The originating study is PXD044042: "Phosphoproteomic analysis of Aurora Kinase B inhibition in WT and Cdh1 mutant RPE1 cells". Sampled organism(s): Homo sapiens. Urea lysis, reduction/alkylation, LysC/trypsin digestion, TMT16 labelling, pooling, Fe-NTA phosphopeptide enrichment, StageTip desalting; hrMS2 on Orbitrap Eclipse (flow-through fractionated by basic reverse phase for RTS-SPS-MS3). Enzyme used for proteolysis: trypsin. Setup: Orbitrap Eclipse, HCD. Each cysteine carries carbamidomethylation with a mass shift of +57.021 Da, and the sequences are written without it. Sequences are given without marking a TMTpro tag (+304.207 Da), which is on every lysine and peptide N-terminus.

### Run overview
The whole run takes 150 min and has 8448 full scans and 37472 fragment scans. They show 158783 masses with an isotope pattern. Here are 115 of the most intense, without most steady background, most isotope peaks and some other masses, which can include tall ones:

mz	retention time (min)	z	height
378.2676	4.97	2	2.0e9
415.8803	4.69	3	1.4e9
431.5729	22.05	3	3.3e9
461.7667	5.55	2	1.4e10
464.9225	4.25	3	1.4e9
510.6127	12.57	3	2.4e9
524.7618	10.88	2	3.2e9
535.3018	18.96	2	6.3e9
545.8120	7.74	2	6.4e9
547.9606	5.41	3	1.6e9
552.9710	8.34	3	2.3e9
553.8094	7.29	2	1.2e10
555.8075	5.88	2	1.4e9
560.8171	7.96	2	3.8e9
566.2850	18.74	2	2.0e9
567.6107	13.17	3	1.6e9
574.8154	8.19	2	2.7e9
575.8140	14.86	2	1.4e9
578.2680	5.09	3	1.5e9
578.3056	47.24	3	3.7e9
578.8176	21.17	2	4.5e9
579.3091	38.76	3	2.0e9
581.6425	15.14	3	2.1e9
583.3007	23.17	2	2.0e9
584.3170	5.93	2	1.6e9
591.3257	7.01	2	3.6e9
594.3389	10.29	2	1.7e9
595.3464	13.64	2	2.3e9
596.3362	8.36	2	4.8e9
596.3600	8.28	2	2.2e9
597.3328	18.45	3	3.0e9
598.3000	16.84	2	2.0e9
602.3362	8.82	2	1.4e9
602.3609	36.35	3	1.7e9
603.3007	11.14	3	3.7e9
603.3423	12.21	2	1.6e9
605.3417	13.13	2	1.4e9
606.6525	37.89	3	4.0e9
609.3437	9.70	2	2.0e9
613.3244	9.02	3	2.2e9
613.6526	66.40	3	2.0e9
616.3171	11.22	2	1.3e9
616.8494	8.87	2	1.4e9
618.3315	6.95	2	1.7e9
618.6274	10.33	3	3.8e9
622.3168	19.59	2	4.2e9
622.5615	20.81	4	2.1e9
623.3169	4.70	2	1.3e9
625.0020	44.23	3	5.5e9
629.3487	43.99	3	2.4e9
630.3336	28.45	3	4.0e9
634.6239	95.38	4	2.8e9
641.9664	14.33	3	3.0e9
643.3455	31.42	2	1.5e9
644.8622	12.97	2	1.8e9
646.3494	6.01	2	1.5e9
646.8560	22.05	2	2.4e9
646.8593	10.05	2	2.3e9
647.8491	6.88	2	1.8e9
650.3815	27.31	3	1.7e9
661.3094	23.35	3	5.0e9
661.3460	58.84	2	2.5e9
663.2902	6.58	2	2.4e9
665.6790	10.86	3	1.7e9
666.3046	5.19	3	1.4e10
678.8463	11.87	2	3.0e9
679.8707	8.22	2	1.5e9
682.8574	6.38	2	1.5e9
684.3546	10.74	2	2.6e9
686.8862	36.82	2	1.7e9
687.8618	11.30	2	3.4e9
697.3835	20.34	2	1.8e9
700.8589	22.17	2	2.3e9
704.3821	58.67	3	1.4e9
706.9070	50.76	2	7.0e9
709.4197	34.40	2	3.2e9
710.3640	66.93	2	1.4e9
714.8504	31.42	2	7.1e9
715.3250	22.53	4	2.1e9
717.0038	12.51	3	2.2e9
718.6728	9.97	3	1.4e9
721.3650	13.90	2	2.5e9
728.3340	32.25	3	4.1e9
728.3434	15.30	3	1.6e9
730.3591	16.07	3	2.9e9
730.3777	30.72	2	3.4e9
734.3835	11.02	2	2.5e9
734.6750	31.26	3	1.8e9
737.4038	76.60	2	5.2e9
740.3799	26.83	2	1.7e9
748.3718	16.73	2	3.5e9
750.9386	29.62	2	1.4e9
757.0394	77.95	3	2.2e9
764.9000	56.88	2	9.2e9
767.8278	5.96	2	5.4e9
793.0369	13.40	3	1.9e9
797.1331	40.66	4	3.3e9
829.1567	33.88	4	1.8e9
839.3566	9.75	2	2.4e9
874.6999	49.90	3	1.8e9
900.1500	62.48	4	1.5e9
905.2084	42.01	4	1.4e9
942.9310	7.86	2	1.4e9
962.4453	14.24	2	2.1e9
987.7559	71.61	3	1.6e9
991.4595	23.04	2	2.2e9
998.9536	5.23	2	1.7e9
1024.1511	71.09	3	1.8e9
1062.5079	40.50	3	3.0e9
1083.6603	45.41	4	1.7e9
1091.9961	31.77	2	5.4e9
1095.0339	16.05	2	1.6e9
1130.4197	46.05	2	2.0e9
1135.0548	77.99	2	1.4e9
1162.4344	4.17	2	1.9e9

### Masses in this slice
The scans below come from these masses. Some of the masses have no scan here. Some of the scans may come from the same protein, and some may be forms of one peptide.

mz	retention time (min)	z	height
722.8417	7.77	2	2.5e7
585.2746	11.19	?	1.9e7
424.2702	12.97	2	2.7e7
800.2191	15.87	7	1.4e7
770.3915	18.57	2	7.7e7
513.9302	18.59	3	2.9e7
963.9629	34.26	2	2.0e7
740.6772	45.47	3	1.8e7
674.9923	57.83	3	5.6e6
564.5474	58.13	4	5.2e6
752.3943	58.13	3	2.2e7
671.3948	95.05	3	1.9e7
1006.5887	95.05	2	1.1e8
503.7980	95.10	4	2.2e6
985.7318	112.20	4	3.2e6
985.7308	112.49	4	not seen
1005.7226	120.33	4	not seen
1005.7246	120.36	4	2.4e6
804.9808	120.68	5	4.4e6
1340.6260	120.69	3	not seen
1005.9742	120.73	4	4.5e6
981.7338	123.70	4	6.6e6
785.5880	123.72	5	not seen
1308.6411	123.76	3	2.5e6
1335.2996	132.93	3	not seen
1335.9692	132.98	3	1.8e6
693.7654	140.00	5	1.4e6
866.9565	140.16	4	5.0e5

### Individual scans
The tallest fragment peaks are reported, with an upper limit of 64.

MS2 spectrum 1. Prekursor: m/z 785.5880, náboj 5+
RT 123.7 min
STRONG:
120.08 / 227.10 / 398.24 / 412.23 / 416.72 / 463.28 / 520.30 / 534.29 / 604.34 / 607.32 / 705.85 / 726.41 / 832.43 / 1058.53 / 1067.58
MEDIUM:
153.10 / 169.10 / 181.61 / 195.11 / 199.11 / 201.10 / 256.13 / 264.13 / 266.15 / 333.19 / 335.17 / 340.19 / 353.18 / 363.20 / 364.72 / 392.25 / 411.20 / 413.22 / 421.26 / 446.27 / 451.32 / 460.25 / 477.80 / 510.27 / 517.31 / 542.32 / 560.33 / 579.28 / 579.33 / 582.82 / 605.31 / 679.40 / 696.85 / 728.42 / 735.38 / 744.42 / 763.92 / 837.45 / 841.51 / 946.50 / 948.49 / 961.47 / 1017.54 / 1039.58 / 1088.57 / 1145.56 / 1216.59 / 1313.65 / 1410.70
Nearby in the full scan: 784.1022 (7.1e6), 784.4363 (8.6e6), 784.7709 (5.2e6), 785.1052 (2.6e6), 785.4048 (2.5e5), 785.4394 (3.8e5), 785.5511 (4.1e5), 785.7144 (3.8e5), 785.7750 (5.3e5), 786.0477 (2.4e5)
Labelled peaks: 333.19: y3+, 446.27: y4+, 517.31: y5+, 604.34: y6+, 735.38: y7+, 832.43: y8+, 416.72: y8++, 961.47: y9+, 1058.53: y10+, 1145.56: y11+, 1216.59: y12+, 1313.65: y13+, 1410.70: y14+, 705.85: y14++, 392.25: b1+, 463.28: b2+, 560.33: b3+, 696.85: y14-H2O++, 542.32: b3-H2O+, 726.41: b5-H3PO4+, 1067.58: b8-H3PO4+, 169.10: int AP, 195.11: int PP, 199.11: int TP, 227.10: int PE, 256.13: int PAS, 266.15: int APP, 340.19: int PEL, 353.18: int PPAS, 363.20: int PPPA, 413.22: int PPAF, 460.25: int PPPPA, 510.27: int PPPAF, 579.28: int PPASPE, 607.32: int PPPPAF, 120.08: immonium F
Sequence: SAPPS[Phospho]PPFPPPPAFPELAACTPPASPEPMSALASR [0.99]
Source protein: Palladin (PALLD, Q8WX93)

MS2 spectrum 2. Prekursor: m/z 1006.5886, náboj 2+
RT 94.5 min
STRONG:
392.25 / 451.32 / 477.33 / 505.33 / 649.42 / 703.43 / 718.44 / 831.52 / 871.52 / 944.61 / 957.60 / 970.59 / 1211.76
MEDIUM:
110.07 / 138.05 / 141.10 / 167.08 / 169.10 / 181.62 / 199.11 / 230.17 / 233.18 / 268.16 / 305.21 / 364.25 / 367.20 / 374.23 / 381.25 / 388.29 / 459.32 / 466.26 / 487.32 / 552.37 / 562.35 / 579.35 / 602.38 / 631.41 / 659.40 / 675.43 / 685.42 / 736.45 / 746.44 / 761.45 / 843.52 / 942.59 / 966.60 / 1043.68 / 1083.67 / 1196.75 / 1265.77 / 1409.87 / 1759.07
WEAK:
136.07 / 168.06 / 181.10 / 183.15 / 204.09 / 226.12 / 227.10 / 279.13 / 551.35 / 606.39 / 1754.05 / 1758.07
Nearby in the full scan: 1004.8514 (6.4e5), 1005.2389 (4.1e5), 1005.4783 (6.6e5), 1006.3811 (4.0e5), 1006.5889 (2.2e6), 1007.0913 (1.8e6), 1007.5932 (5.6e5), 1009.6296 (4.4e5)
Labelled peaks: 451.32: y1+, 552.37: y2+, 649.42: y3+, 392.25: b1+, 505.33: b2+, 602.38: b3+, 703.43: b4+, 871.52: b6+, 970.59: b7+, 1083.67: b8+, 1196.75: b9+, 631.41: y3-H2O+, 718.44: y4-H3PO4+, 831.52: y5-H3PO4+, 944.61: y6-H3PO4+, 1043.68: y7-H3PO4+, 1211.76: y9-H3PO4+, 606.39: y9-H3PO4++, 1409.87: y11-H3PO4+, 487.32: b2-H2O+, 685.42: b4-H2O+, 1265.77: b10-H3PO4+, 364.25: a1+, 477.33: a2+, 675.43: a4+, 843.52: a6+, 942.59: a7+, 957.60: prec-H3PO4++, 141.10: int PA-CO, 169.10: int PA, 181.10: int PT-H2O, 199.11: int PT, 268.16: int PAV, 367.20: int PTPA, 381.25: int PAVL, 466.26: int PTPAV, 579.35: int PTPAVL, 305.21: intact tag
Sequence: SLPTPAVLLS[Phospho]PTK [0.99]
Source protein: Palladin (PALLD, Q8WX93)

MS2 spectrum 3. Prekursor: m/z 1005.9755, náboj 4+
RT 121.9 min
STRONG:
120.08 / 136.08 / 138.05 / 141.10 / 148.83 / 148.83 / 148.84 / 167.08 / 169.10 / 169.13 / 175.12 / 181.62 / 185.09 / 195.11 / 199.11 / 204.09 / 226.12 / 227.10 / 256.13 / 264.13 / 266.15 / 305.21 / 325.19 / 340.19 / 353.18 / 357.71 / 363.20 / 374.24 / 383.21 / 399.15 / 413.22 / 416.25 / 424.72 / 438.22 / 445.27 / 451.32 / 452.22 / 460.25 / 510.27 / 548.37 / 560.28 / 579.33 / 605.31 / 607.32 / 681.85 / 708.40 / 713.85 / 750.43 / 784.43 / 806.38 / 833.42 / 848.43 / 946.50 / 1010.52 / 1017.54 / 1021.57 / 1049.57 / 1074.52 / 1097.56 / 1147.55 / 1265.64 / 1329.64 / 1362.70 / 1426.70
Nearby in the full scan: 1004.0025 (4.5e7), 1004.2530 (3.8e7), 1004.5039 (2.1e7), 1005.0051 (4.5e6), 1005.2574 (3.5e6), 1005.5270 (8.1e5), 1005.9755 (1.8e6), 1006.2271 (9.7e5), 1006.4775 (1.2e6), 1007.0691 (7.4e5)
Labelled peaks: 175.12: y1+, 848.43: y8+, 424.72: y8++, 1074.52: y10+, 1329.64: y13+, 1426.70: y14+, 713.85: y14++, 784.43: y8-CH4SO+, 1010.52: y10-CH4SO+, 1097.56: y11-CH4SO+, 1265.64: y13-CH4SO+, 1362.70: y14-CH4SO+, 681.85: y14-CH4SO++, 445.27: b2-H3PO4+, 806.38: b5-H3PO4+, 1147.55: b8-H3PO4+, 256.13: int PAS, 266.15: int APP, 340.19: int PEL, 353.18: int PPAS, 363.20: int PPPA, 413.22: int PPAF, 460.25: int PPPPA, 510.27: int PPPAF, 607.32: int PPPPAF, 120.08: immonium F, 305.21: intact tag
Sequence: S[Phospho]APPS[Phospho]PPFPPPPAFPELAACTPPASPEPM[Oxidation]SALASR selected as M+1 [0.60]
Source protein: Palladin (PALLD, Q8WX93), if the peptide is right

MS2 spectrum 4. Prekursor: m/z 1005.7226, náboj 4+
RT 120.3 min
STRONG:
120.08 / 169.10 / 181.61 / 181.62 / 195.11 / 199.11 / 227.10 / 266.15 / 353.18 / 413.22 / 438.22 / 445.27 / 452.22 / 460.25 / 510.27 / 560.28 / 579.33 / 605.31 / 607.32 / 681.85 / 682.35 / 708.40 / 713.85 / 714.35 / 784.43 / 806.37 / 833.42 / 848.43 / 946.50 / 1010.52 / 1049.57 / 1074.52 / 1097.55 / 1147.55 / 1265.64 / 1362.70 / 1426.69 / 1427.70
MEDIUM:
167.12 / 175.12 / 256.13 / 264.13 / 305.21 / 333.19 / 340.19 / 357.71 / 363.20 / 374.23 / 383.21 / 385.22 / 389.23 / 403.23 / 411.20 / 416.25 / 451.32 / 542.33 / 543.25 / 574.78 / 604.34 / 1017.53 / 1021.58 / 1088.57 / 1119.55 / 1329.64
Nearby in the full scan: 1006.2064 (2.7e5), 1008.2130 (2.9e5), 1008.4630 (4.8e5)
Labelled peaks: 175.12: y1+, 333.19: y3+, 604.34: y6+, 848.43: y8+, 1074.52: y10+, 1329.64: y13+, 1426.69: y14+, 713.85: y14++, 543.25: b2+, 784.43: y8-CH4SO+, 1010.52: y10-CH4SO+, 1097.55: y11-CH4SO+, 1265.64: y13-CH4SO+, 1362.70: y14-CH4SO+, 681.85: y14-CH4SO++, 445.27: b2-H3PO4+, 542.33: b3-H3PO4+, 806.37: b5-H3PO4+, 1147.55: b8-H3PO4+, 256.13: int PAS, 266.15: int APP, 340.19: int PEL, 353.18: int PPAS, 363.20: int PPPA, 413.22: int PPAF, 460.25: int PPPPA, 510.27: int PPPAF, 607.32: int PPPPAF, 120.08: immonium F, 305.21: intact tag, 682.35: y14-CH4SO++ isotope, 714.35: y14++ isotope, 1427.70: y14+ isotope
Sequence: S[Phospho]APPS[Phospho]PPFPPPPAFPELAACTPPASPEPM[Oxidation]SALASR [0.90]
Source protein: Palladin (PALLD, Q8WX93)

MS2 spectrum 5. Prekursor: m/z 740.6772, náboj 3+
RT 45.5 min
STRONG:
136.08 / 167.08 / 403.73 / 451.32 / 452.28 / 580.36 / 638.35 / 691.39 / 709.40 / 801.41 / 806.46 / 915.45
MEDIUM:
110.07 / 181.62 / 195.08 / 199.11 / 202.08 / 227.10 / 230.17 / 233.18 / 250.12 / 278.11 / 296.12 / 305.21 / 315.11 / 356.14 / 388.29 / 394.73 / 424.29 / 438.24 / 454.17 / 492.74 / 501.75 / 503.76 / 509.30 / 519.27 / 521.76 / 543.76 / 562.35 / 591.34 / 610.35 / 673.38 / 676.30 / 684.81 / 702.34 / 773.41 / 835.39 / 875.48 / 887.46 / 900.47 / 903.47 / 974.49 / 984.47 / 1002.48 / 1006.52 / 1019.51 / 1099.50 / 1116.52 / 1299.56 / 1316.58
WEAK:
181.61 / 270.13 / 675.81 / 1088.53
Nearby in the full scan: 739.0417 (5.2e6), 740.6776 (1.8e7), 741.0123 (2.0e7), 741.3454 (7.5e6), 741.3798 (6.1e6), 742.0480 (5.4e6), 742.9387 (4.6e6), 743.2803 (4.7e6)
Labelled peaks: 451.32: y1+, 580.36: y2+, 709.40: y3+, 806.46: y4+, 403.73: y4++, 452.28: b1+, 509.30: b2+, 638.35: b3+, 801.41: b4+, 915.45: b5+, 1002.48: b6+, 1116.52: b7+, 562.35: y2-H2O+, 691.39: y3-H2O+, 394.73: y4-H2O++, 875.48: y5-H3PO4+, 438.24: y5-H3PO4++, 1006.52: y6-H3PO4+, 503.76: y6-H3PO4++, 984.47: b6-H2O+, 1099.50: b7-NH3+, 1316.58: b9-H3PO4+, 424.29: a1+, 610.35: a3+, 773.41: a4+, 887.46: a5+, 974.49: a6+, 1088.53: a7+, 199.11: int PE-CO, 202.08: int NS, 227.10: int PE, 250.12: int YN-CO, 278.11: int YN, 356.14: int PEE, 136.08: immonium Y, 305.21: intact tag
Sequence: FGEYNSNMS[Phospho]PEEK [0.99]
Source protein: Nucleolar protein 14 (NOP14, P78316)

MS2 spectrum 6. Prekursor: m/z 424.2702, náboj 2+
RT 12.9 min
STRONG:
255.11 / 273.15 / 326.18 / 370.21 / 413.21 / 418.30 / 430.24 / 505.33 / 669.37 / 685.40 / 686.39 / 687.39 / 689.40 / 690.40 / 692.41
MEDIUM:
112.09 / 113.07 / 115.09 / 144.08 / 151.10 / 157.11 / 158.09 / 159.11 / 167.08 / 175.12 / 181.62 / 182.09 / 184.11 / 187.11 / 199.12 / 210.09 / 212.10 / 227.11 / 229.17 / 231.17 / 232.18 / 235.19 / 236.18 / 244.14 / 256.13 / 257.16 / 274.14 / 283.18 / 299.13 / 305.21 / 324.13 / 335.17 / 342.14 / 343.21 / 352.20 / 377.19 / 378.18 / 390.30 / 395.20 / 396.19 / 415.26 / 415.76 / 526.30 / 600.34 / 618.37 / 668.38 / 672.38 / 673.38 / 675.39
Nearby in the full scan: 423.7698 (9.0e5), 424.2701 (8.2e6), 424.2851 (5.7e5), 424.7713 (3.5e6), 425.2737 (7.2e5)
Labelled peaks: none made
Sequence: no reliable match

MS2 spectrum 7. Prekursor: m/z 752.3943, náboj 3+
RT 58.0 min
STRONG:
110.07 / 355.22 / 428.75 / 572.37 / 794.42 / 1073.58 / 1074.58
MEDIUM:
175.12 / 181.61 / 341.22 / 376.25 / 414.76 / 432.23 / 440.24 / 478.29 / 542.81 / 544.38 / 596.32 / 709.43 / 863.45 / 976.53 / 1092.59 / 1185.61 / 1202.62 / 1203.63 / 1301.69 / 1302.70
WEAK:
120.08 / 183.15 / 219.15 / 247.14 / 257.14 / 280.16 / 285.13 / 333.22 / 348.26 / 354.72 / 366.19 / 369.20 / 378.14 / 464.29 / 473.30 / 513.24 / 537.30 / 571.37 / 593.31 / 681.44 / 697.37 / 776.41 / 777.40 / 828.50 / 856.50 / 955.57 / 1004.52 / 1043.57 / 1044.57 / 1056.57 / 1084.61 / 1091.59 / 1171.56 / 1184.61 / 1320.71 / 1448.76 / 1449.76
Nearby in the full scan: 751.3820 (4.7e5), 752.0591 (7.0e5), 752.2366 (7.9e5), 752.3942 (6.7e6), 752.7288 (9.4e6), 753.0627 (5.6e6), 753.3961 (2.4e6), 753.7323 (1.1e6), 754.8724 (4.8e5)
Labelled peaks: 175.12: y1+, 369.20: y3+, 440.24: y4+, 596.32: y6+, 697.37: y7+, 794.42: y8+, 1171.56: y11+, 376.25: b1+, 473.30: b2+, 572.37: b3+, 709.43: b4+, 355.22: b4++, 856.50: b5+, 428.75: b5++, 955.57: b6+, 478.29: b6++, 1084.61: b7+, 542.81: b7++, 776.41: y8-H2O+, 777.40: y8-NH3+, 863.45: y9-H3PO4+, 432.23: y9-H3PO4++, 976.53: y10-H3PO4+, 1073.58: y11-H3PO4+, 537.30: y11-H3PO4++, 1202.62: y12-H3PO4+, 1301.69: y13-H3PO4+, 1448.76: y14-H3PO4+, 348.26: a1+, 544.38: a3+, 681.44: a4+, 828.50: a5+, 219.15: int FV-CO, 247.14: int FV, 257.14: int HF-CO, 285.13: int HF, 378.14: int PLS[Phospho], 513.24: int HFVE, 110.07: immonium H, 120.08: immonium F, 1074.58: y11-H3PO4+ isotope, 1203.63: y12-H3PO4+ isotope, 1302.70: y13-H3PO4+ isotope
Sequence: APVHFVEPLS[Phospho]PTGVAGHR [0.99]
Source protein: Calmodulin-regulated spectrin-associated protein 1 (CAMSAP1, Q5T5Y3)

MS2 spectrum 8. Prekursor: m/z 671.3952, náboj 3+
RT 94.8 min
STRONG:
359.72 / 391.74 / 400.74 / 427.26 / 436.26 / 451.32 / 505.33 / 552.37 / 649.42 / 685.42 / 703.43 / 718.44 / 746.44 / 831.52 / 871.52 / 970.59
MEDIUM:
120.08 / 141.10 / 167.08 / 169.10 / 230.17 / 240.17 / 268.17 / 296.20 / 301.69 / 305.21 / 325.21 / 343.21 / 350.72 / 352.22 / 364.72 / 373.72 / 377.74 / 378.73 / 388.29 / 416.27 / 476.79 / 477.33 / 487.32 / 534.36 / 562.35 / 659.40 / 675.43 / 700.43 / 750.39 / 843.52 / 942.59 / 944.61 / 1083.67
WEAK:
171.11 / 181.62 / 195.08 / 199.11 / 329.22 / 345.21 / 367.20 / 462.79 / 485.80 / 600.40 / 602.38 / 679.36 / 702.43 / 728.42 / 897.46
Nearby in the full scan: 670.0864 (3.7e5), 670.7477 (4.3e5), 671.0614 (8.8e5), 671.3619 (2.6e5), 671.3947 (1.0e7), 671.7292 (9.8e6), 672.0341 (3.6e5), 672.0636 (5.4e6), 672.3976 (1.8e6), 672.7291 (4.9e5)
The same neutral mass as scan 2, in a different charge state and at about the same time. The peaks in common include scan 2's b3+, b4+, b6+, b7+, b8+, y1+, y2+ and y3+.
Labelled peaks: 451.32: y1+, 552.37: y2+, 649.42: y3+, 325.21: y3++, 505.33: b2+, 602.38: b3+, 703.43: b4+, 871.52: b6+, 970.59: b7+, 1083.67: b8+, 534.36: y2-H2O+, 718.44: y4-H3PO4+, 359.72: y4-H3PO4++, 831.52: y5-H3PO4+, 416.27: y5-H3PO4++, 944.61: y6-H3PO4+, 487.32: b2-H2O+, 685.42: b4-H2O+, 477.33: a2+, 675.43: a4+, 843.52: a6+, 942.59: a7+, 141.10: int PA-CO, 169.10: int PA, 171.11: int AV, 199.11: int PT, 268.17: int PAV, 367.20: int PTPA, 305.21: intact tag
Sequence: SLPTPAVLLS[Phospho]PTK [0.99]
Source protein: Palladin (PALLD, Q8WX93)

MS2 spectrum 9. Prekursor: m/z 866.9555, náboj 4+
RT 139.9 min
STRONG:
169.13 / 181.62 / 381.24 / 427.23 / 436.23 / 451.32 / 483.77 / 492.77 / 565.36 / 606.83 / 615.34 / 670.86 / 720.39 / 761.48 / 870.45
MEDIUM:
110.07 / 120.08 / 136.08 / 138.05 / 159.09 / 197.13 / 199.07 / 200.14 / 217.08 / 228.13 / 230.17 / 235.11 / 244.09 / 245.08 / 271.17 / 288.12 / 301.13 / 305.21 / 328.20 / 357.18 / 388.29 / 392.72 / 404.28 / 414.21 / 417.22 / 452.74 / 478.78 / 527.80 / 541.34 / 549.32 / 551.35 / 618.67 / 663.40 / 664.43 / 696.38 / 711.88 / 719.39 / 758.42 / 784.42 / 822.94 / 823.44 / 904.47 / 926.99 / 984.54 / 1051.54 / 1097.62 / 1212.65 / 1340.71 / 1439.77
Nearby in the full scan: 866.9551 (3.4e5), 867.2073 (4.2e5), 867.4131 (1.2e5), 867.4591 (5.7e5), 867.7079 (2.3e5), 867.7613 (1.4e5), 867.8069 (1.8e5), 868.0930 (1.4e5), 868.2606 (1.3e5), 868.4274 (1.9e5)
Labelled peaks: 451.32: y1+, 565.36: y2+, 664.43: y3+, 761.48: y4+, 381.24: y4++, 404.28: b1+, 541.34: b2+, 271.17: b2++, 328.20: b3++, 784.42: b4+, 392.72: b4++, 436.23: b5++, 984.54: b6+, 492.77: b6++, 1097.62: b7+, 549.32: b7++, 1212.65: b8+, 606.83: b8++, 1340.71: b9+, 670.86: b9++, 1439.77: b10+, 720.39: b10++, 870.45: b12++, 926.99: b13++, 427.23: b5-H2O++, 483.77: b6-H2O++, 711.88: b10-NH3++, 169.13: int PV-CO, 197.13: int PV, 199.07: int ES-H2O, 200.14: int QV-CO, 217.08: int ES, 228.13: int QV, 235.11: int FS, 244.09: int NE, 288.12: int SEA, 301.13: int WN, 357.18: int LDQ, 414.21: int QVW, 110.07: immonium H, 120.08: immonium F, 159.09: immonium W, 305.21: intact tag
Sequence: VHNESILDQVWNIFSEASNSEPVNK [0.99]
Source protein: Cell growth-regulating nucleolar protein (LYAR, Q9NX58)

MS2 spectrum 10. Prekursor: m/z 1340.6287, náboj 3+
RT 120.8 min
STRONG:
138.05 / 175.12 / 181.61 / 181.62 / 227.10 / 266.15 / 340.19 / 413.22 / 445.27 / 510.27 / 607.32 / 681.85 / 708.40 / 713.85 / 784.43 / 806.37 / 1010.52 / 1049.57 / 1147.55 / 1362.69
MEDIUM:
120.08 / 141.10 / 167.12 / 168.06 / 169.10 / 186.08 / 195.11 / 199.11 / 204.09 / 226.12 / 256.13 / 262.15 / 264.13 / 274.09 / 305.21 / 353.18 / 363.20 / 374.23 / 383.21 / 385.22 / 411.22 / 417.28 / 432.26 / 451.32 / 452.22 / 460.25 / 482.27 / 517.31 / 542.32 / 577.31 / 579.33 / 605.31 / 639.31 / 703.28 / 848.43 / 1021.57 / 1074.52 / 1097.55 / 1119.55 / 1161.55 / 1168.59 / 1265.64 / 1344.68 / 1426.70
The same neutral mass as scan 4, in a different charge state and at about the same time. The peaks in common include scan 4's y1+, y8+, y10+, y14+ and y14++.
Labelled peaks: 175.12: y1+, 262.15: y2+, 517.31: y5+, 848.43: y8+, 1074.52: y10+, 1161.55: y11+, 1426.70: y14+, 713.85: y14++, 784.43: y8-CH4SO+, 1010.52: y10-CH4SO+, 1097.55: y11-CH4SO+, 1168.59: y12-CH4SO+, 1265.64: y13-CH4SO+, 1362.69: y14-CH4SO+, 681.85: y14-CH4SO++, 445.27: b2-H3PO4+, 542.32: b3-H3PO4+, 806.37: b5-H3PO4+, 1147.55: b8-H3PO4+, 120.08: immonium F, 305.21: intact tag
Sequence: S[Phospho]APPS[Phospho]PPFPPPPAFPELAACTPPASPEPM[Oxidation]SALASR [0.90]
Source protein: Palladin (PALLD, Q8WX93)

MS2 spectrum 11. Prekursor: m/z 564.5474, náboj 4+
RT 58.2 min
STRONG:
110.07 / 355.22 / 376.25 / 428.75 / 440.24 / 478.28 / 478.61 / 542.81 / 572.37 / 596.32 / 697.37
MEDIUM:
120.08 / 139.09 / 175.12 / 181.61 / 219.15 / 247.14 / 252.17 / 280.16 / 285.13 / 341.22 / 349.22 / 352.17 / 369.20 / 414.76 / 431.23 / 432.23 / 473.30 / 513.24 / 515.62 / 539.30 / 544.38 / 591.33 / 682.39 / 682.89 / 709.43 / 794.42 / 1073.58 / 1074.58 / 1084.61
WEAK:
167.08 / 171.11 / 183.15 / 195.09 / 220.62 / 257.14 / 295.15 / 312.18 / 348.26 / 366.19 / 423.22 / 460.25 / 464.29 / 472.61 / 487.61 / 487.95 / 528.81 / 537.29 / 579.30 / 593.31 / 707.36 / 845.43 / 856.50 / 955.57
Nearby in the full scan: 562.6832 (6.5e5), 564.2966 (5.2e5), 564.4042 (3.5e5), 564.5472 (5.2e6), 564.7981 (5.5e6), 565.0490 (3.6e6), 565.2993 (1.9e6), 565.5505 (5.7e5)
The same neutral mass as scan 7, in a different charge state and at about the same time. The peaks in common include scan 7's b7+, b7++, y1+, y3+, y4+, y6+, y7+ and y8+.
Labelled peaks: 175.12: y1+, 312.18: y2+, 369.20: y3+, 440.24: y4+, 220.62: y4++, 539.30: y5+, 596.32: y6+, 697.37: y7+, 794.42: y8+, 376.25: b1+, 473.30: b2+, 572.37: b3+, 709.43: b4+, 355.22: b4++, 856.50: b5+, 428.75: b5++, 955.57: b6+, 478.28: b6++, 1084.61: b7+, 542.81: b7++, 591.33: b8++, 295.15: y2-NH3+, 352.17: y3-NH3+, 579.30: y6-NH3+, 432.23: y9-H3PO4++, 1073.58: y11-H3PO4+, 537.29: y11-H3PO4++, 682.39: b10-H3PO4++, 348.26: a1+, 544.38: a3+, 171.11: int VA, 195.09: int GH, 219.15: int FV-CO, 247.14: int FV, 257.14: int HF-CO, 285.13: int HF, 513.24: int HFVE, 110.07: immonium H, 120.08: immonium F, 682.89: b10-H3PO4++ isotope, 1074.58: y11-H3PO4+ isotope
Sequence: APVHFVEPLS[Phospho]PTGVAGHR [0.99]
Source protein: Calmodulin-regulated spectrin-associated protein 1 (CAMSAP1, Q5T5Y3)

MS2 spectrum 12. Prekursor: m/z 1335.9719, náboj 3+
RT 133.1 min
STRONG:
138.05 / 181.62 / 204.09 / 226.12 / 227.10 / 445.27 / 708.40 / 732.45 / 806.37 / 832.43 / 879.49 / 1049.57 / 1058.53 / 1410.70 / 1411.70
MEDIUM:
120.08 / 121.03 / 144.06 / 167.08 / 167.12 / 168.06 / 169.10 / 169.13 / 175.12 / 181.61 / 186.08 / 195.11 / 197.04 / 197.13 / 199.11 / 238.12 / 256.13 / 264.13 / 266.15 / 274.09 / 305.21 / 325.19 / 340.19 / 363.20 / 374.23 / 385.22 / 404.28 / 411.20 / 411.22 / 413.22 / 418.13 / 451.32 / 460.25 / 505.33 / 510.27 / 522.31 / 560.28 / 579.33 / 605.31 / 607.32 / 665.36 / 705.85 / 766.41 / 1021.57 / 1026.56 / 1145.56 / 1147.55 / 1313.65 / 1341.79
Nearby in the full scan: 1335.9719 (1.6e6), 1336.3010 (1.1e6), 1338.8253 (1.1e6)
Labelled peaks: 175.12: y1+, 832.43: y8+, 1058.53: y10+, 1145.56: y11+, 1313.65: y13+, 1410.70: y14+, 705.85: y14++, 445.27: b2-H3PO4+, 806.37: b5-H3PO4+, 1147.55: b8-H3PO4+, 238.12: int PAS-H2O, 256.13: int PAS, 266.15: int APP, 340.19: int PEL, 363.20: int PPPA, 411.22: int PELA, 413.22: int PPAF, 460.25: int PPPPA, 510.27: int PPPAF, 607.32: int PPPPAF, 120.08: immonium F, 305.21: intact tag, 1411.70: y14+ isotope
Sequence: S[Phospho]APPS[Phospho]PPFPPPPAFPELAACTPPASPEPMSALASR selected as M+2 [0.90]
Source protein: Palladin (PALLD, Q8WX93)

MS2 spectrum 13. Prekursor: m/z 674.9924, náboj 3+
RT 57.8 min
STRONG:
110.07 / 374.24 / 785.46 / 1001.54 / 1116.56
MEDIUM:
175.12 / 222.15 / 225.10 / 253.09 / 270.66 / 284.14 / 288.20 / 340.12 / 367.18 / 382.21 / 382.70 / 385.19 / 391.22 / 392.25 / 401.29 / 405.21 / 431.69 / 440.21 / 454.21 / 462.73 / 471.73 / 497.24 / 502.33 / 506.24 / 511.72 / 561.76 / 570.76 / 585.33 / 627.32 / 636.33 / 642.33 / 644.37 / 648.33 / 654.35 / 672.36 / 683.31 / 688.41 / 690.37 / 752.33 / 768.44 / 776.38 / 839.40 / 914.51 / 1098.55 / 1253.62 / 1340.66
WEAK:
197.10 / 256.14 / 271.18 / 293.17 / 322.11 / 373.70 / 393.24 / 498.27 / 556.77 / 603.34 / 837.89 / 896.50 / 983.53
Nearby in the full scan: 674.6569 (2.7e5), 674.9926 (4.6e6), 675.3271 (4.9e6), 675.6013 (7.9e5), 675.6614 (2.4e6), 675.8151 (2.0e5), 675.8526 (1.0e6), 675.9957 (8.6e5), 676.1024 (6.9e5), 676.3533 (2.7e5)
Labelled peaks: 175.12: y1+, 288.20: y2+, 401.29: y3+, 502.33: y4+, 688.41: y5+, 785.46: y6+, 393.24: y6++, 914.51: y7+, 1001.54: y8+, 1116.56: y9+, 1253.62: y10+, 627.32: y10++, 1340.66: y11+, 776.38: y13++, 683.31: b3+, 511.72: b6++, 271.18: y2-NH3+, 768.44: y6-NH3+, 896.50: y7-H2O+, 983.53: y8-H2O+, 1098.55: y9-H2O+, 585.33: b3-H3PO4+, 672.36: b4-H3PO4+, 752.33: b4-H2O+, 405.21: b5-H3PO4++, 462.73: b6-H3PO4++, 506.24: b7-H3PO4++, 570.76: b8-H3PO4++, 642.33: prec-H3PO4+++, 197.10: int SH-CO, 225.10: int SH, 253.09: int HD, 256.14: int PW-CO, 284.14: int PW, 322.11: int SHD-H2O, 340.12: int SHD, 367.18: int PWT-H2O, 385.19: int PWT, 498.27: int PWTL, 110.07: immonium H
Sequence: S[Phospho]PNSHDSEPWTLLR [0.99]
Source protein: Calmodulin-regulated spectrin-associated protein 1 (CAMSAP1, Q5T5Y3)

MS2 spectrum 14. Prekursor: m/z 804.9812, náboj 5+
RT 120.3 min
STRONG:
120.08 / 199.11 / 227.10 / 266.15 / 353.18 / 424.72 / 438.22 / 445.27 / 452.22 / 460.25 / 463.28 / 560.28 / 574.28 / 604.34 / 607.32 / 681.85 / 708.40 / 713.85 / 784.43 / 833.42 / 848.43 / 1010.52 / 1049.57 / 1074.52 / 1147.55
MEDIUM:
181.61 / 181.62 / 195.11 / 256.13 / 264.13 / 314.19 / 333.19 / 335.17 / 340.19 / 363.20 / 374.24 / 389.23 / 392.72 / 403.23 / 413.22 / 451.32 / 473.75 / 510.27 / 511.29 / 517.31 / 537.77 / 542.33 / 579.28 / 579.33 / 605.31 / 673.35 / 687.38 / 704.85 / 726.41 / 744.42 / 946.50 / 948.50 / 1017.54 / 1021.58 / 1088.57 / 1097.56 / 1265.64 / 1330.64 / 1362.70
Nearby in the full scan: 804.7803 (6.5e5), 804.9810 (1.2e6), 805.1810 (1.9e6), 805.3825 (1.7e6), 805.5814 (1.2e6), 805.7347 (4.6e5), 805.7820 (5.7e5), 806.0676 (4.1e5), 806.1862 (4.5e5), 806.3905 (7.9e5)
Labelled peaks: 333.19: y3+, 517.31: y5+, 604.34: y6+, 848.43: y8+, 424.72: y8++, 1074.52: y10+, 537.77: y10++, 713.85: y14++, 687.38: y7-CH4SO+, 784.43: y8-CH4SO+, 392.72: y8-CH4SO++, 1010.52: y10-CH4SO+, 1097.56: y11-CH4SO+, 1265.64: y13-CH4SO+, 1362.70: y14-CH4SO+, 681.85: y14-CH4SO++, 704.85: y14-H2O++, 1330.64: y26-H2O++, 445.27: b2-H3PO4+, 542.33: b3-H3PO4+, 1147.55: b8-H3PO4+, 256.13: int PAS, 266.15: int APP, 340.19: int PEL, 353.18: int PPAS, 363.20: int PPPA, 413.22: int PPAF, 460.25: int PPPPA, 510.27: int PPPAF, 579.28: int PPASPE, 607.32: int PPPPAF, 120.08: immonium F
Sequence: S[Phospho]APPS[Phospho]PPFPPPPAFPELAACTPPASPEPM[Oxidation]SALASR selected as M+1 [0.90]
Source protein: Palladin (PALLD, Q8WX93)

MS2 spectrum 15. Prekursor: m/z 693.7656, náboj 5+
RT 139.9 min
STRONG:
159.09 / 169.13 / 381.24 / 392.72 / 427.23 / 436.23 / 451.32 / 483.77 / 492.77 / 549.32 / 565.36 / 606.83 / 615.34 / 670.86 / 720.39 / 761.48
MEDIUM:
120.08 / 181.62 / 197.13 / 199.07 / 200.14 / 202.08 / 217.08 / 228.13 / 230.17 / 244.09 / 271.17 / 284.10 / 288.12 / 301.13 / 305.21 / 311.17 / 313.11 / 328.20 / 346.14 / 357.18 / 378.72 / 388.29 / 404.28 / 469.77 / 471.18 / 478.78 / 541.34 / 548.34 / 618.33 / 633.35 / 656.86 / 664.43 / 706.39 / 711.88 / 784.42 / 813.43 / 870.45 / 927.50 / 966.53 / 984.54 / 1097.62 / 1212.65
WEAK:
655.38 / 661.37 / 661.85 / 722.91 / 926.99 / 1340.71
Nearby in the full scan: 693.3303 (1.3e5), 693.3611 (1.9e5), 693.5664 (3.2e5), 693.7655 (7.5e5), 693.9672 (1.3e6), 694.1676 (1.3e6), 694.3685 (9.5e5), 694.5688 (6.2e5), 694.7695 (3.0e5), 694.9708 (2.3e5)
Same neutral mass as scan 9, at another charge and at about the same time. Recurring here: that scan's b10++, b12++, b13++, y1+, y2+, y3+, y4+ and y4++.
Labelled peaks: 451.32: y1+, 565.36: y2+, 664.43: y3+, 761.48: y4+, 381.24: y4++, 404.28: b1+, 541.34: b2+, 271.17: b2++, 655.38: b3+, 328.20: b3++, 784.42: b4+, 392.72: b4++, 436.23: b5++, 984.54: b6+, 492.77: b6++, 1097.62: b7+, 549.32: b7++, 1212.65: b8+, 606.83: b8++, 1340.71: b9+, 670.86: b9++, 720.39: b10++, 813.43: b11++, 870.45: b12++, 926.99: b13++, 548.34: y2-NH3+, 427.23: b5-H2O++, 966.53: b6-H2O+, 483.77: b6-H2O++, 661.85: b9-H2O++, 711.88: b10-NH3++, 169.13: int PV-CO, 197.13: int PV, 199.07: int ES-H2O, 200.14: int QV-CO, 202.08: int SN, 217.08: int ES, 228.13: int QV, 244.09: int NE, 288.12: int SEA, 301.13: int WN, 311.17: int PVN, 357.18: int LDQ, 120.08: immonium F, 159.09: immonium W, 305.21: intact tag, 927.50: b13++ isotope
Sequence: VHNESILDQVWNIFSEASNSEPVNK [0.99]
Source protein: Cell growth-regulating nucleolar protein (LYAR, Q9NX58)

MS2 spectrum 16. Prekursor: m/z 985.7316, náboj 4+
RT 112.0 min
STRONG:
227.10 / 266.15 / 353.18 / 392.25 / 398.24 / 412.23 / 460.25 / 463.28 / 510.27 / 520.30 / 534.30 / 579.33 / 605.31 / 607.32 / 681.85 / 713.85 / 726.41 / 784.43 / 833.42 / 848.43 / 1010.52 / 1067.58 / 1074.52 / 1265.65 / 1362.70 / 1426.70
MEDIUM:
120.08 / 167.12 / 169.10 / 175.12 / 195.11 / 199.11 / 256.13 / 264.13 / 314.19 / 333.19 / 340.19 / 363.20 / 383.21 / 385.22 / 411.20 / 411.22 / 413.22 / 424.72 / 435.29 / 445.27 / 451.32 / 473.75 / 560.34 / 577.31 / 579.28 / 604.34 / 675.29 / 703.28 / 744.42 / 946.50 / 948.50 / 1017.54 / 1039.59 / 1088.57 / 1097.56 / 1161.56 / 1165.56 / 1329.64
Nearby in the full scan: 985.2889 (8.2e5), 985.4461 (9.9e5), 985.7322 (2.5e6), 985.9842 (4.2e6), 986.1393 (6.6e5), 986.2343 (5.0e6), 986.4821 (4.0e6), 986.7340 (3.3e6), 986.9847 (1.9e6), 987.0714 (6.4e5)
Against scan 4, this peptide measures about 79.96 Da lighter. The peaks in common include that scan's y1+, y3+, y6+, y8+, y10+, y13+, y14+ and y14++. Moved by the same mass: that scan's b2+ to 463.28.
Labelled peaks: 175.12: y1+, 333.19: y3+, 604.34: y6+, 848.43: y8+, 424.72: y8++, 1074.52: y10+, 1161.56: y11+, 1329.64: y13+, 1426.70: y14+, 713.85: y14++, 392.25: b1+, 463.28: b2+, 560.34: b3+, 1165.56: b8+, 784.43: y8-CH4SO+, 1010.52: y10-CH4SO+, 1097.56: y11-CH4SO+, 1265.65: y13-CH4SO+, 1362.70: y14-CH4SO+, 681.85: y14-CH4SO++, 445.27: b2-H2O+, 726.41: b5-H3PO4+, 1067.58: b8-H3PO4+, 435.29: a2+, 256.13: int PAS, 266.15: int APP, 340.19: int PEL, 353.18: int PPAS, 363.20: int PPPA, 411.22: int PELA, 413.22: int PPAF, 460.25: int PPPPA, 510.27: int PPPAF, 579.28: int PPASPE, 607.32: int PPPPAF, 703.28: int PPS[Phospho]PPF, 120.08: immonium F
Sequence: SAPPS[Phospho]PPFPPPPAFPELAACTPPASPEPM[Oxidation]SALASR [0.90]
Source protein: Palladin (PALLD, Q8WX93)

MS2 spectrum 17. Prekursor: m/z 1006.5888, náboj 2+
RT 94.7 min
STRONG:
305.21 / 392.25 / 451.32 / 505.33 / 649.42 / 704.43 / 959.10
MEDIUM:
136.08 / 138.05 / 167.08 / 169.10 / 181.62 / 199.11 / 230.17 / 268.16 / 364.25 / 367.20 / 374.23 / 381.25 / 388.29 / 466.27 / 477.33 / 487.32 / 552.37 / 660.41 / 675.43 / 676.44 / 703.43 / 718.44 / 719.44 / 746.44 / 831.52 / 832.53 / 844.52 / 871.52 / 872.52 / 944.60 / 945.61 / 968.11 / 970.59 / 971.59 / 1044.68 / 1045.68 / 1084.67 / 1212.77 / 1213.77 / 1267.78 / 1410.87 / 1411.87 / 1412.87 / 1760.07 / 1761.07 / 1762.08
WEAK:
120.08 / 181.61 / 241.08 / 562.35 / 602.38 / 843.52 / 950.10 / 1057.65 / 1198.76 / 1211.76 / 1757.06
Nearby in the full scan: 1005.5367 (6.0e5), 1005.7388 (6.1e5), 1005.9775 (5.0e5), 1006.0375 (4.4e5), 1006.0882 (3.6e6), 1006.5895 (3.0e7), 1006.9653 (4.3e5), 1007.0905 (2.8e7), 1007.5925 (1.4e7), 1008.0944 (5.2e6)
Same precursor as scan 2 and at about the same time. Shared peaks include scan 2's b2+, b3+, b4+, b6+, b7+, y1+, y2+ and y3+.
Labelled peaks: 451.32: y1+, 552.37: y2+, 649.42: y3+, 392.25: b1+, 505.33: b2+, 602.38: b3+, 703.43: b4+, 871.52: b6+, 970.59: b7+, 718.44: y4-H3PO4+, 831.52: y5-H3PO4+, 944.60: y6-H3PO4+, 1211.76: y9-H3PO4+, 487.32: b2-H2O+, 364.25: a1+, 477.33: a2+, 675.43: a4+, 843.52: a6+, 169.10: int PA, 199.11: int PT, 268.16: int PAV, 367.20: int PTPA, 381.25: int PAVL, 466.27: int PTPAV, 305.21: intact tag
Sequence: SLPTPAVLLS[Phospho]PTK [0.99]
Source protein: Palladin (PALLD, Q8WX93)

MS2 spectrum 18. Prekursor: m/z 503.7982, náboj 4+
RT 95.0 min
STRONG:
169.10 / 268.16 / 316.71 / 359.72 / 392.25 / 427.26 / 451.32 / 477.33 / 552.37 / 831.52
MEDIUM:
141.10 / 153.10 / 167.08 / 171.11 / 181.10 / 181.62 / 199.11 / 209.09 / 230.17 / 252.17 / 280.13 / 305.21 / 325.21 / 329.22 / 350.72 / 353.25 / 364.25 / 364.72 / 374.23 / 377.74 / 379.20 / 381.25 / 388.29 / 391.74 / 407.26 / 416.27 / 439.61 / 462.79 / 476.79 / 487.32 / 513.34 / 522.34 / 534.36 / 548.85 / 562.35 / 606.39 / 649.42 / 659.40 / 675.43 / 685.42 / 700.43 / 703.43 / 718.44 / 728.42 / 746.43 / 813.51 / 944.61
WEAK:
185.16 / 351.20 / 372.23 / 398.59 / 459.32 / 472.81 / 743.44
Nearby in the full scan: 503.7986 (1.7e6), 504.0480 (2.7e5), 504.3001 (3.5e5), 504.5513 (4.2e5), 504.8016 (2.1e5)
Same neutral mass as scan 8, at another charge and at about the same time. The peaks in common include scan 8's b4+, y1+, y2+, y3+ and y3++.
Labelled peaks: 451.32: y1+, 552.37: y2+, 649.42: y3+, 325.21: y3++, 392.25: b1+, 703.43: b4+, 534.36: y2-H2O+, 718.44: y4-H3PO4+, 359.72: y4-H3PO4++, 831.52: y5-H3PO4+, 416.27: y5-H3PO4++, 944.61: y6-H3PO4+, 472.81: y6-H3PO4++, 522.34: y7-H3PO4++, 606.39: y9-H3PO4++, 487.32: b2-H2O+, 685.42: b4-H2O+, 364.25: a1+, 477.33: a2+, 675.43: a4+, 141.10: int PA-CO, 169.10: int PA, 171.11: int AV, 181.10: int PT-H2O, 199.11: int PT, 268.16: int PAV, 381.25: int PAVL, 305.21: intact tag
Sequence: SLPTPAVLLS[Phospho]PTK [0.99]
Source protein: Palladin (PALLD, Q8WX93)

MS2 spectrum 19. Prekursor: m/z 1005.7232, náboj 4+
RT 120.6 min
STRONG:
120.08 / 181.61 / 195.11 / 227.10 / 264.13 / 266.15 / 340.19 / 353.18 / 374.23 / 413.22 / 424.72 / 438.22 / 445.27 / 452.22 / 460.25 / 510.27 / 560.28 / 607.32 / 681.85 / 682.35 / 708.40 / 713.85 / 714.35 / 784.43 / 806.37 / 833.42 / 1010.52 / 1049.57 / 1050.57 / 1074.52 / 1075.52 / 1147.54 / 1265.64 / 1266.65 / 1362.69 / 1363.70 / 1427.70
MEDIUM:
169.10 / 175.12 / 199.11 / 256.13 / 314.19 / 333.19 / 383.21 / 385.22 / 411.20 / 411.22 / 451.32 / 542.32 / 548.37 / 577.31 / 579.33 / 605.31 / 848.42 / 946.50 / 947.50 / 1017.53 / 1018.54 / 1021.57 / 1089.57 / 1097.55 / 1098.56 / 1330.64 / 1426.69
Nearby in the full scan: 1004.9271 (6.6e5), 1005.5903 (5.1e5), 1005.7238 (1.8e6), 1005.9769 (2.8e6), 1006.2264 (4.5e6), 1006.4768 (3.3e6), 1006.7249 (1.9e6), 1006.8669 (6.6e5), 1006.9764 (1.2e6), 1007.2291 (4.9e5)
The same neutral mass as scan 10, at another charge and at about the same time. The peaks in common include scan 10's y1+, y8+, y10+, y14+ and y14++.
Labelled peaks: 175.12: y1+, 333.19: y3+, 848.42: y8+, 424.72: y8++, 1074.52: y10+, 1426.69: y14+, 713.85: y14++, 784.43: y8-CH4SO+, 1010.52: y10-CH4SO+, 1097.55: y11-CH4SO+, 1265.64: y13-CH4SO+, 1362.69: y14-CH4SO+, 681.85: y14-CH4SO++, 1330.64: y26-H2O++, 445.27: b2-H3PO4+, 542.32: b3-H3PO4+, 806.37: b5-H3PO4+, 1147.54: b8-H3PO4+, 256.13: int PAS, 266.15: int APP, 340.19: int PEL, 353.18: int PPAS, 411.22: int PELA, 413.22: int PPAF, 460.25: int PPPPA, 510.27: int PPPAF, 607.32: int PPPPAF, 120.08: immonium F, 682.35: y14-CH4SO++ isotope, 714.35: y14++ isotope, 1075.52: y10+ isotope, 1098.56: y11-CH4SO+ isotope, 1266.65: y13-CH4SO+ isotope, 1363.70: y14-CH4SO+ isotope
Sequence: S[Phospho]APPS[Phospho]PPFPPPPAFPELAACTPPASPEPM[Oxidation]SALASR [0.90]
Source protein: Palladin (PALLD, Q8WX93)

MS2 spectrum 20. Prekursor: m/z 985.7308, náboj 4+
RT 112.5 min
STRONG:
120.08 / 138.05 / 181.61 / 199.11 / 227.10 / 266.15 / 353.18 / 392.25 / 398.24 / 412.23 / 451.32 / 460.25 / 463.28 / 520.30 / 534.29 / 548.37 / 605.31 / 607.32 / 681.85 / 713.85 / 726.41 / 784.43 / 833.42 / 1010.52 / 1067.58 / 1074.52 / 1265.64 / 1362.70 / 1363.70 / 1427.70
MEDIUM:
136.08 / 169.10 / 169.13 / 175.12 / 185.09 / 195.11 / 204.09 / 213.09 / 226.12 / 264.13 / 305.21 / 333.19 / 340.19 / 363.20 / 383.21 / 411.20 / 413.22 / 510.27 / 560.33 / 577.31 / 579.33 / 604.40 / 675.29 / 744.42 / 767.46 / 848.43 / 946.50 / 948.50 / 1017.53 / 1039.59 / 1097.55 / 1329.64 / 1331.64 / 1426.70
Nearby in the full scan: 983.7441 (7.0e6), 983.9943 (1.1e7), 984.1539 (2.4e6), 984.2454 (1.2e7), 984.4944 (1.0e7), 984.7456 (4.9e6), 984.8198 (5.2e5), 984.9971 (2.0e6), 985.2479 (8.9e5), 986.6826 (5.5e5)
The same precursor as scan 16 and at about the same time. The peaks in common include scan 16's b3+, y1+, y3+, y8+, y10+, y13+, y14+ and y14++.
Labelled peaks: 175.12: y1+, 333.19: y3+, 848.43: y8+, 1074.52: y10+, 1329.64: y13+, 1426.70: y14+, 713.85: y14++, 392.25: b1+, 463.28: b2+, 560.33: b3+, 784.43: y8-CH4SO+, 1010.52: y10-CH4SO+, 1097.55: y11-CH4SO+, 1265.64: y13-CH4SO+, 1362.70: y14-CH4SO+, 681.85: y14-CH4SO++, 726.41: b5-H3PO4+, 1067.58: b8-H3PO4+, 266.15: int APP, 340.19: int PEL, 353.18: int PPAS, 363.20: int PPPA, 413.22: int PPAF, 460.25: int PPPPA, 510.27: int PPPAF, 607.32: int PPPPAF, 120.08: immonium F, 305.21: intact tag, 1363.70: y14-CH4SO+ isotope, 1427.70: y14+ isotope
Sequence: SAPPS[Phospho]PPFPPPPAFPELAACTPPASPEPM[Oxidation]SALASR [0.90]
Source protein: Palladin (PALLD, Q8WX93)

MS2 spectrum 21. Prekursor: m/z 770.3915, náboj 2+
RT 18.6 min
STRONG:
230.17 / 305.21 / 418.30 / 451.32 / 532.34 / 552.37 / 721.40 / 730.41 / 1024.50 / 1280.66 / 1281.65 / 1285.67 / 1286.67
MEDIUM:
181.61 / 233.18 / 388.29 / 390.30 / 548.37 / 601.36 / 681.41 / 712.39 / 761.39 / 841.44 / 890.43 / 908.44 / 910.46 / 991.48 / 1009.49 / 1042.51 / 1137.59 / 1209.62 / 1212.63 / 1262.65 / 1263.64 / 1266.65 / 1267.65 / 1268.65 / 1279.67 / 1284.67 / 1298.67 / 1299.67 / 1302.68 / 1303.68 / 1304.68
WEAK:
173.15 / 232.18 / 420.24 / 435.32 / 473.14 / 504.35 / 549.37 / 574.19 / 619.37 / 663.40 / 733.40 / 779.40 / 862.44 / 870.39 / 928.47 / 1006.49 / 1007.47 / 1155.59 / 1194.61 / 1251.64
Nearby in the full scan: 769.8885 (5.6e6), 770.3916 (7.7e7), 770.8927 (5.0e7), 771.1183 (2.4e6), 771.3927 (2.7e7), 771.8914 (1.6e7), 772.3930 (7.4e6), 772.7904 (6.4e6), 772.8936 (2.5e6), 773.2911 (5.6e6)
Labelled peaks: 451.32: y1+, 552.37: y2+, 681.41: y3+, 841.44: y4+, 418.30: b1+, 532.34: b2+, 663.40: y3-H2O+, 910.46: y5-H3PO4+, 1024.50: y6-H3PO4+, 601.36: b3-H3PO4+, 890.43: b5-H3PO4+, 991.48: b6-H3PO4+, 390.30: a1+, 504.35: a2+, 721.40: prec-H3PO4++, 761.39: prec-H2O++, 305.21: intact tag
Sequence: LNS[Phospho]CETK [0.99]
Source protein: Calmodulin-regulated spectrin-associated protein 1 (CAMSAP1, Q5T5Y3)

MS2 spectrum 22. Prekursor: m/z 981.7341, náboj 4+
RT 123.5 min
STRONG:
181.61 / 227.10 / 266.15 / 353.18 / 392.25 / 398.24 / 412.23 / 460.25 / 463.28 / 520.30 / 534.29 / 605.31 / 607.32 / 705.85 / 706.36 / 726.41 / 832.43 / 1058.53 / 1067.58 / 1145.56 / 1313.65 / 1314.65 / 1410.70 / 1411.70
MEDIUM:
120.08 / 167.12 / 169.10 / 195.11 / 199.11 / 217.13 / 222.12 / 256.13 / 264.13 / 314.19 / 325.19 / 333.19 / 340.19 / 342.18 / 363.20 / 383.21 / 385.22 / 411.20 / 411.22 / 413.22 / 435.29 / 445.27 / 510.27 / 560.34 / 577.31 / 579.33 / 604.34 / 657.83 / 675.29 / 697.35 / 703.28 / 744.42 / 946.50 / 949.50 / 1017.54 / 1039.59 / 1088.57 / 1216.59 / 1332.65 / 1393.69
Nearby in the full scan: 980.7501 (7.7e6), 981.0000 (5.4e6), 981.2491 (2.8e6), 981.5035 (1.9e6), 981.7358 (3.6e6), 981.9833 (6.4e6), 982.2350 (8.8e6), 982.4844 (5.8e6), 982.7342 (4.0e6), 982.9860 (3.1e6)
Same neutral mass as scan 1, at another charge and at about the same time. Recurring here: that scan's y6+, y8+, y10+, y11+, y12+, y13+, y14+ and y14++.
Labelled peaks: 333.19: y3+, 604.34: y6+, 832.43: y8+, 1058.53: y10+, 1145.56: y11+, 1216.59: y12+, 1313.65: y13+, 1410.70: y14+, 705.85: y14++, 392.25: b1+, 463.28: b2+, 560.34: b3+, 1393.69: y14-NH3+, 445.27: b2-H2O+, 726.41: b5-H3PO4+, 1067.58: b8-H3PO4+, 435.29: a2+, 167.12: int PP-CO, 169.10: int AP, 195.11: int PP, 199.11: int TP, 227.10: int PE, 256.13: int PAS, 266.15: int APP, 340.19: int PEL, 342.18: int PPF, 353.18: int PPAS, 363.20: int PPPA, 411.22: int PELA, 413.22: int PPAF, 460.25: int PPPPA, 510.27: int PPPAF, 607.32: int PPPPAF, 703.28: int PPS[Phospho]PPF, 120.08: immonium F, 706.36: y14++ isotope, 1314.65: y13+ isotope, 1411.70: y14+ isotope
Sequence: SAPPS[Phospho]PPFPPPPAFPELAACTPPASPEPMSALASR [0.90]
Source protein: Palladin (PALLD, Q8WX93)

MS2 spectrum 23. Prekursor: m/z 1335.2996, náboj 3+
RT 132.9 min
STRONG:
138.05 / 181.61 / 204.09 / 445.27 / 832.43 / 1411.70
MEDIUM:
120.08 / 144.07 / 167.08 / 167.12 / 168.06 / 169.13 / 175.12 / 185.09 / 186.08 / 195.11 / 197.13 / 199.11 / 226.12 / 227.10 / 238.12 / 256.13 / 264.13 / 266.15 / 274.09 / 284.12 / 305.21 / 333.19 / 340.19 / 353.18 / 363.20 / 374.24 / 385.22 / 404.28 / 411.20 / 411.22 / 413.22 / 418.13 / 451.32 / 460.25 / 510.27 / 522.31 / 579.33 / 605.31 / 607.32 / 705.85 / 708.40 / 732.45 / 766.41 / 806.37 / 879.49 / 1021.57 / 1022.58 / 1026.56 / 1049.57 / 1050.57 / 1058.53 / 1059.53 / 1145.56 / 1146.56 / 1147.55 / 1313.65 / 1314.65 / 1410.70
Compared with scan 22, the neutral mass is about 79.97 Da heavier. Recurring here: that scan's y3+, y8+, y10+, y11+, y13+, y14+ and y14++.
Labelled peaks: 175.12: y1+, 333.19: y3+, 832.43: y8+, 1058.53: y10+, 1145.56: y11+, 1313.65: y13+, 1410.70: y14+, 705.85: y14++, 445.27: b2-H3PO4+, 806.37: b5-H3PO4+, 1147.55: b8-H3PO4+, 120.08: immonium F, 305.21: intact tag, 1059.53: y10+ isotope, 1146.56: y11+ isotope, 1314.65: y13+ isotope
Sequence: S[Phospho]APPS[Phospho]PPFPPPPAFPELAACTPPASPEPMSALASR [0.90]
Source protein: Palladin (PALLD, Q8WX93)

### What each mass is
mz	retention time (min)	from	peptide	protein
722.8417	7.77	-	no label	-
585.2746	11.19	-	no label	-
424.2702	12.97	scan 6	no label	-
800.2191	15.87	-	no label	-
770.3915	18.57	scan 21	LNS[Phospho]CETK	CAMSAP1
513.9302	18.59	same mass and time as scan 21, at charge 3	LNS[Phospho]CETK	CAMSAP1
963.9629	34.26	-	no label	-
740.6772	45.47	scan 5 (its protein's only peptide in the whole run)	FGEYNSNMS[Phospho]PEEK	NOP14 (rests on one peptide)
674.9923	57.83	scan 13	S[Phospho]PNSHDSEPWTLLR	CAMSAP1
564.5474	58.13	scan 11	APVHFVEPLS[Phospho]PTGVAGHR	CAMSAP1
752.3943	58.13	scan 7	APVHFVEPLS[Phospho]PTGVAGHR	CAMSAP1
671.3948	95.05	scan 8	SLPTPAVLLS[Phospho]PTK	PALLD
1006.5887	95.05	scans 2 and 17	SLPTPAVLLS[Phospho]PTK	PALLD
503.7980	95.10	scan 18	SLPTPAVLLS[Phospho]PTK	PALLD
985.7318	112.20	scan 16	SAPPS[Phospho]PPFPPPPAFPELAACTPPASPEPM[Oxidation]SALASR	PALLD
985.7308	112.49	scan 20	SAPPS[Phospho]PPFPPPPAFPELAACTPPASPEPM[Oxidation]SALASR	PALLD
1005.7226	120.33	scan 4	S[Phospho]APPS[Phospho]PPFPPPPAFPELAACTPPASPEPM[Oxidation]SALASR	PALLD
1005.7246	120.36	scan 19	S[Phospho]APPS[Phospho]PPFPPPPAFPELAACTPPASPEPM[Oxidation]SALASR	PALLD
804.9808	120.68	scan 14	S[Phospho]APPS[Phospho]PPFPPPPAFPELAACTPPASPEPM[Oxidation]SALASR selected as M+1	PALLD
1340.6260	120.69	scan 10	S[Phospho]APPS[Phospho]PPFPPPPAFPELAACTPPASPEPM[Oxidation]SALASR	PALLD
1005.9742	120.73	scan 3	S[Phospho]APPS[Phospho]PPFPPPPAFPELAACTPPASPEPM[Oxidation]SALASR selected as M+1 (uncertain)	PALLD, if the peptide is right
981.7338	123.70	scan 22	SAPPS[Phospho]PPFPPPPAFPELAACTPPASPEPMSALASR	PALLD
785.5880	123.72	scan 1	SAPPS[Phospho]PPFPPPPAFPELAACTPPASPEPMSALASR	PALLD
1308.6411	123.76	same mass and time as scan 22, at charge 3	SAPPS[Phospho]PPFPPPPAFPELAACTPPASPEPMSALASR	PALLD
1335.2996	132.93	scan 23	S[Phospho]APPS[Phospho]PPFPPPPAFPELAACTPPASPEPMSALASR	PALLD
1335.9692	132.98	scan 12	S[Phospho]APPS[Phospho]PPFPPPPAFPELAACTPPASPEPMSALASR selected as M+2	PALLD
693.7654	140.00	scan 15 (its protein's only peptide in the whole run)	VHNESILDQVWNIFSEASNSEPVNK	LYAR (rests on one peptide)
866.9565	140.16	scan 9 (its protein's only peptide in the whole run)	VHNESILDQVWNIFSEASNSEPVNK	LYAR (rests on one peptide)

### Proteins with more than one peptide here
- Scans 1, 2, 4, 8, 10, 12, 14, 16, 17, 18, 19, 20, 22 and 23: 2 peptides of Palladin (PALLD, Q8WX93). These scans cover residues 632-644 and 684-718 of its 1383 residues. Scan 3 may belong here too.
- Scans 7, 11, 13 and 21: 3 peptides of Calmodulin-regulated spectrin-associated protein 1 (CAMSAP1, Q5T5Y3). These scans cover residues 722-735, 825-831 and 1071-1088 of its 1602 residues.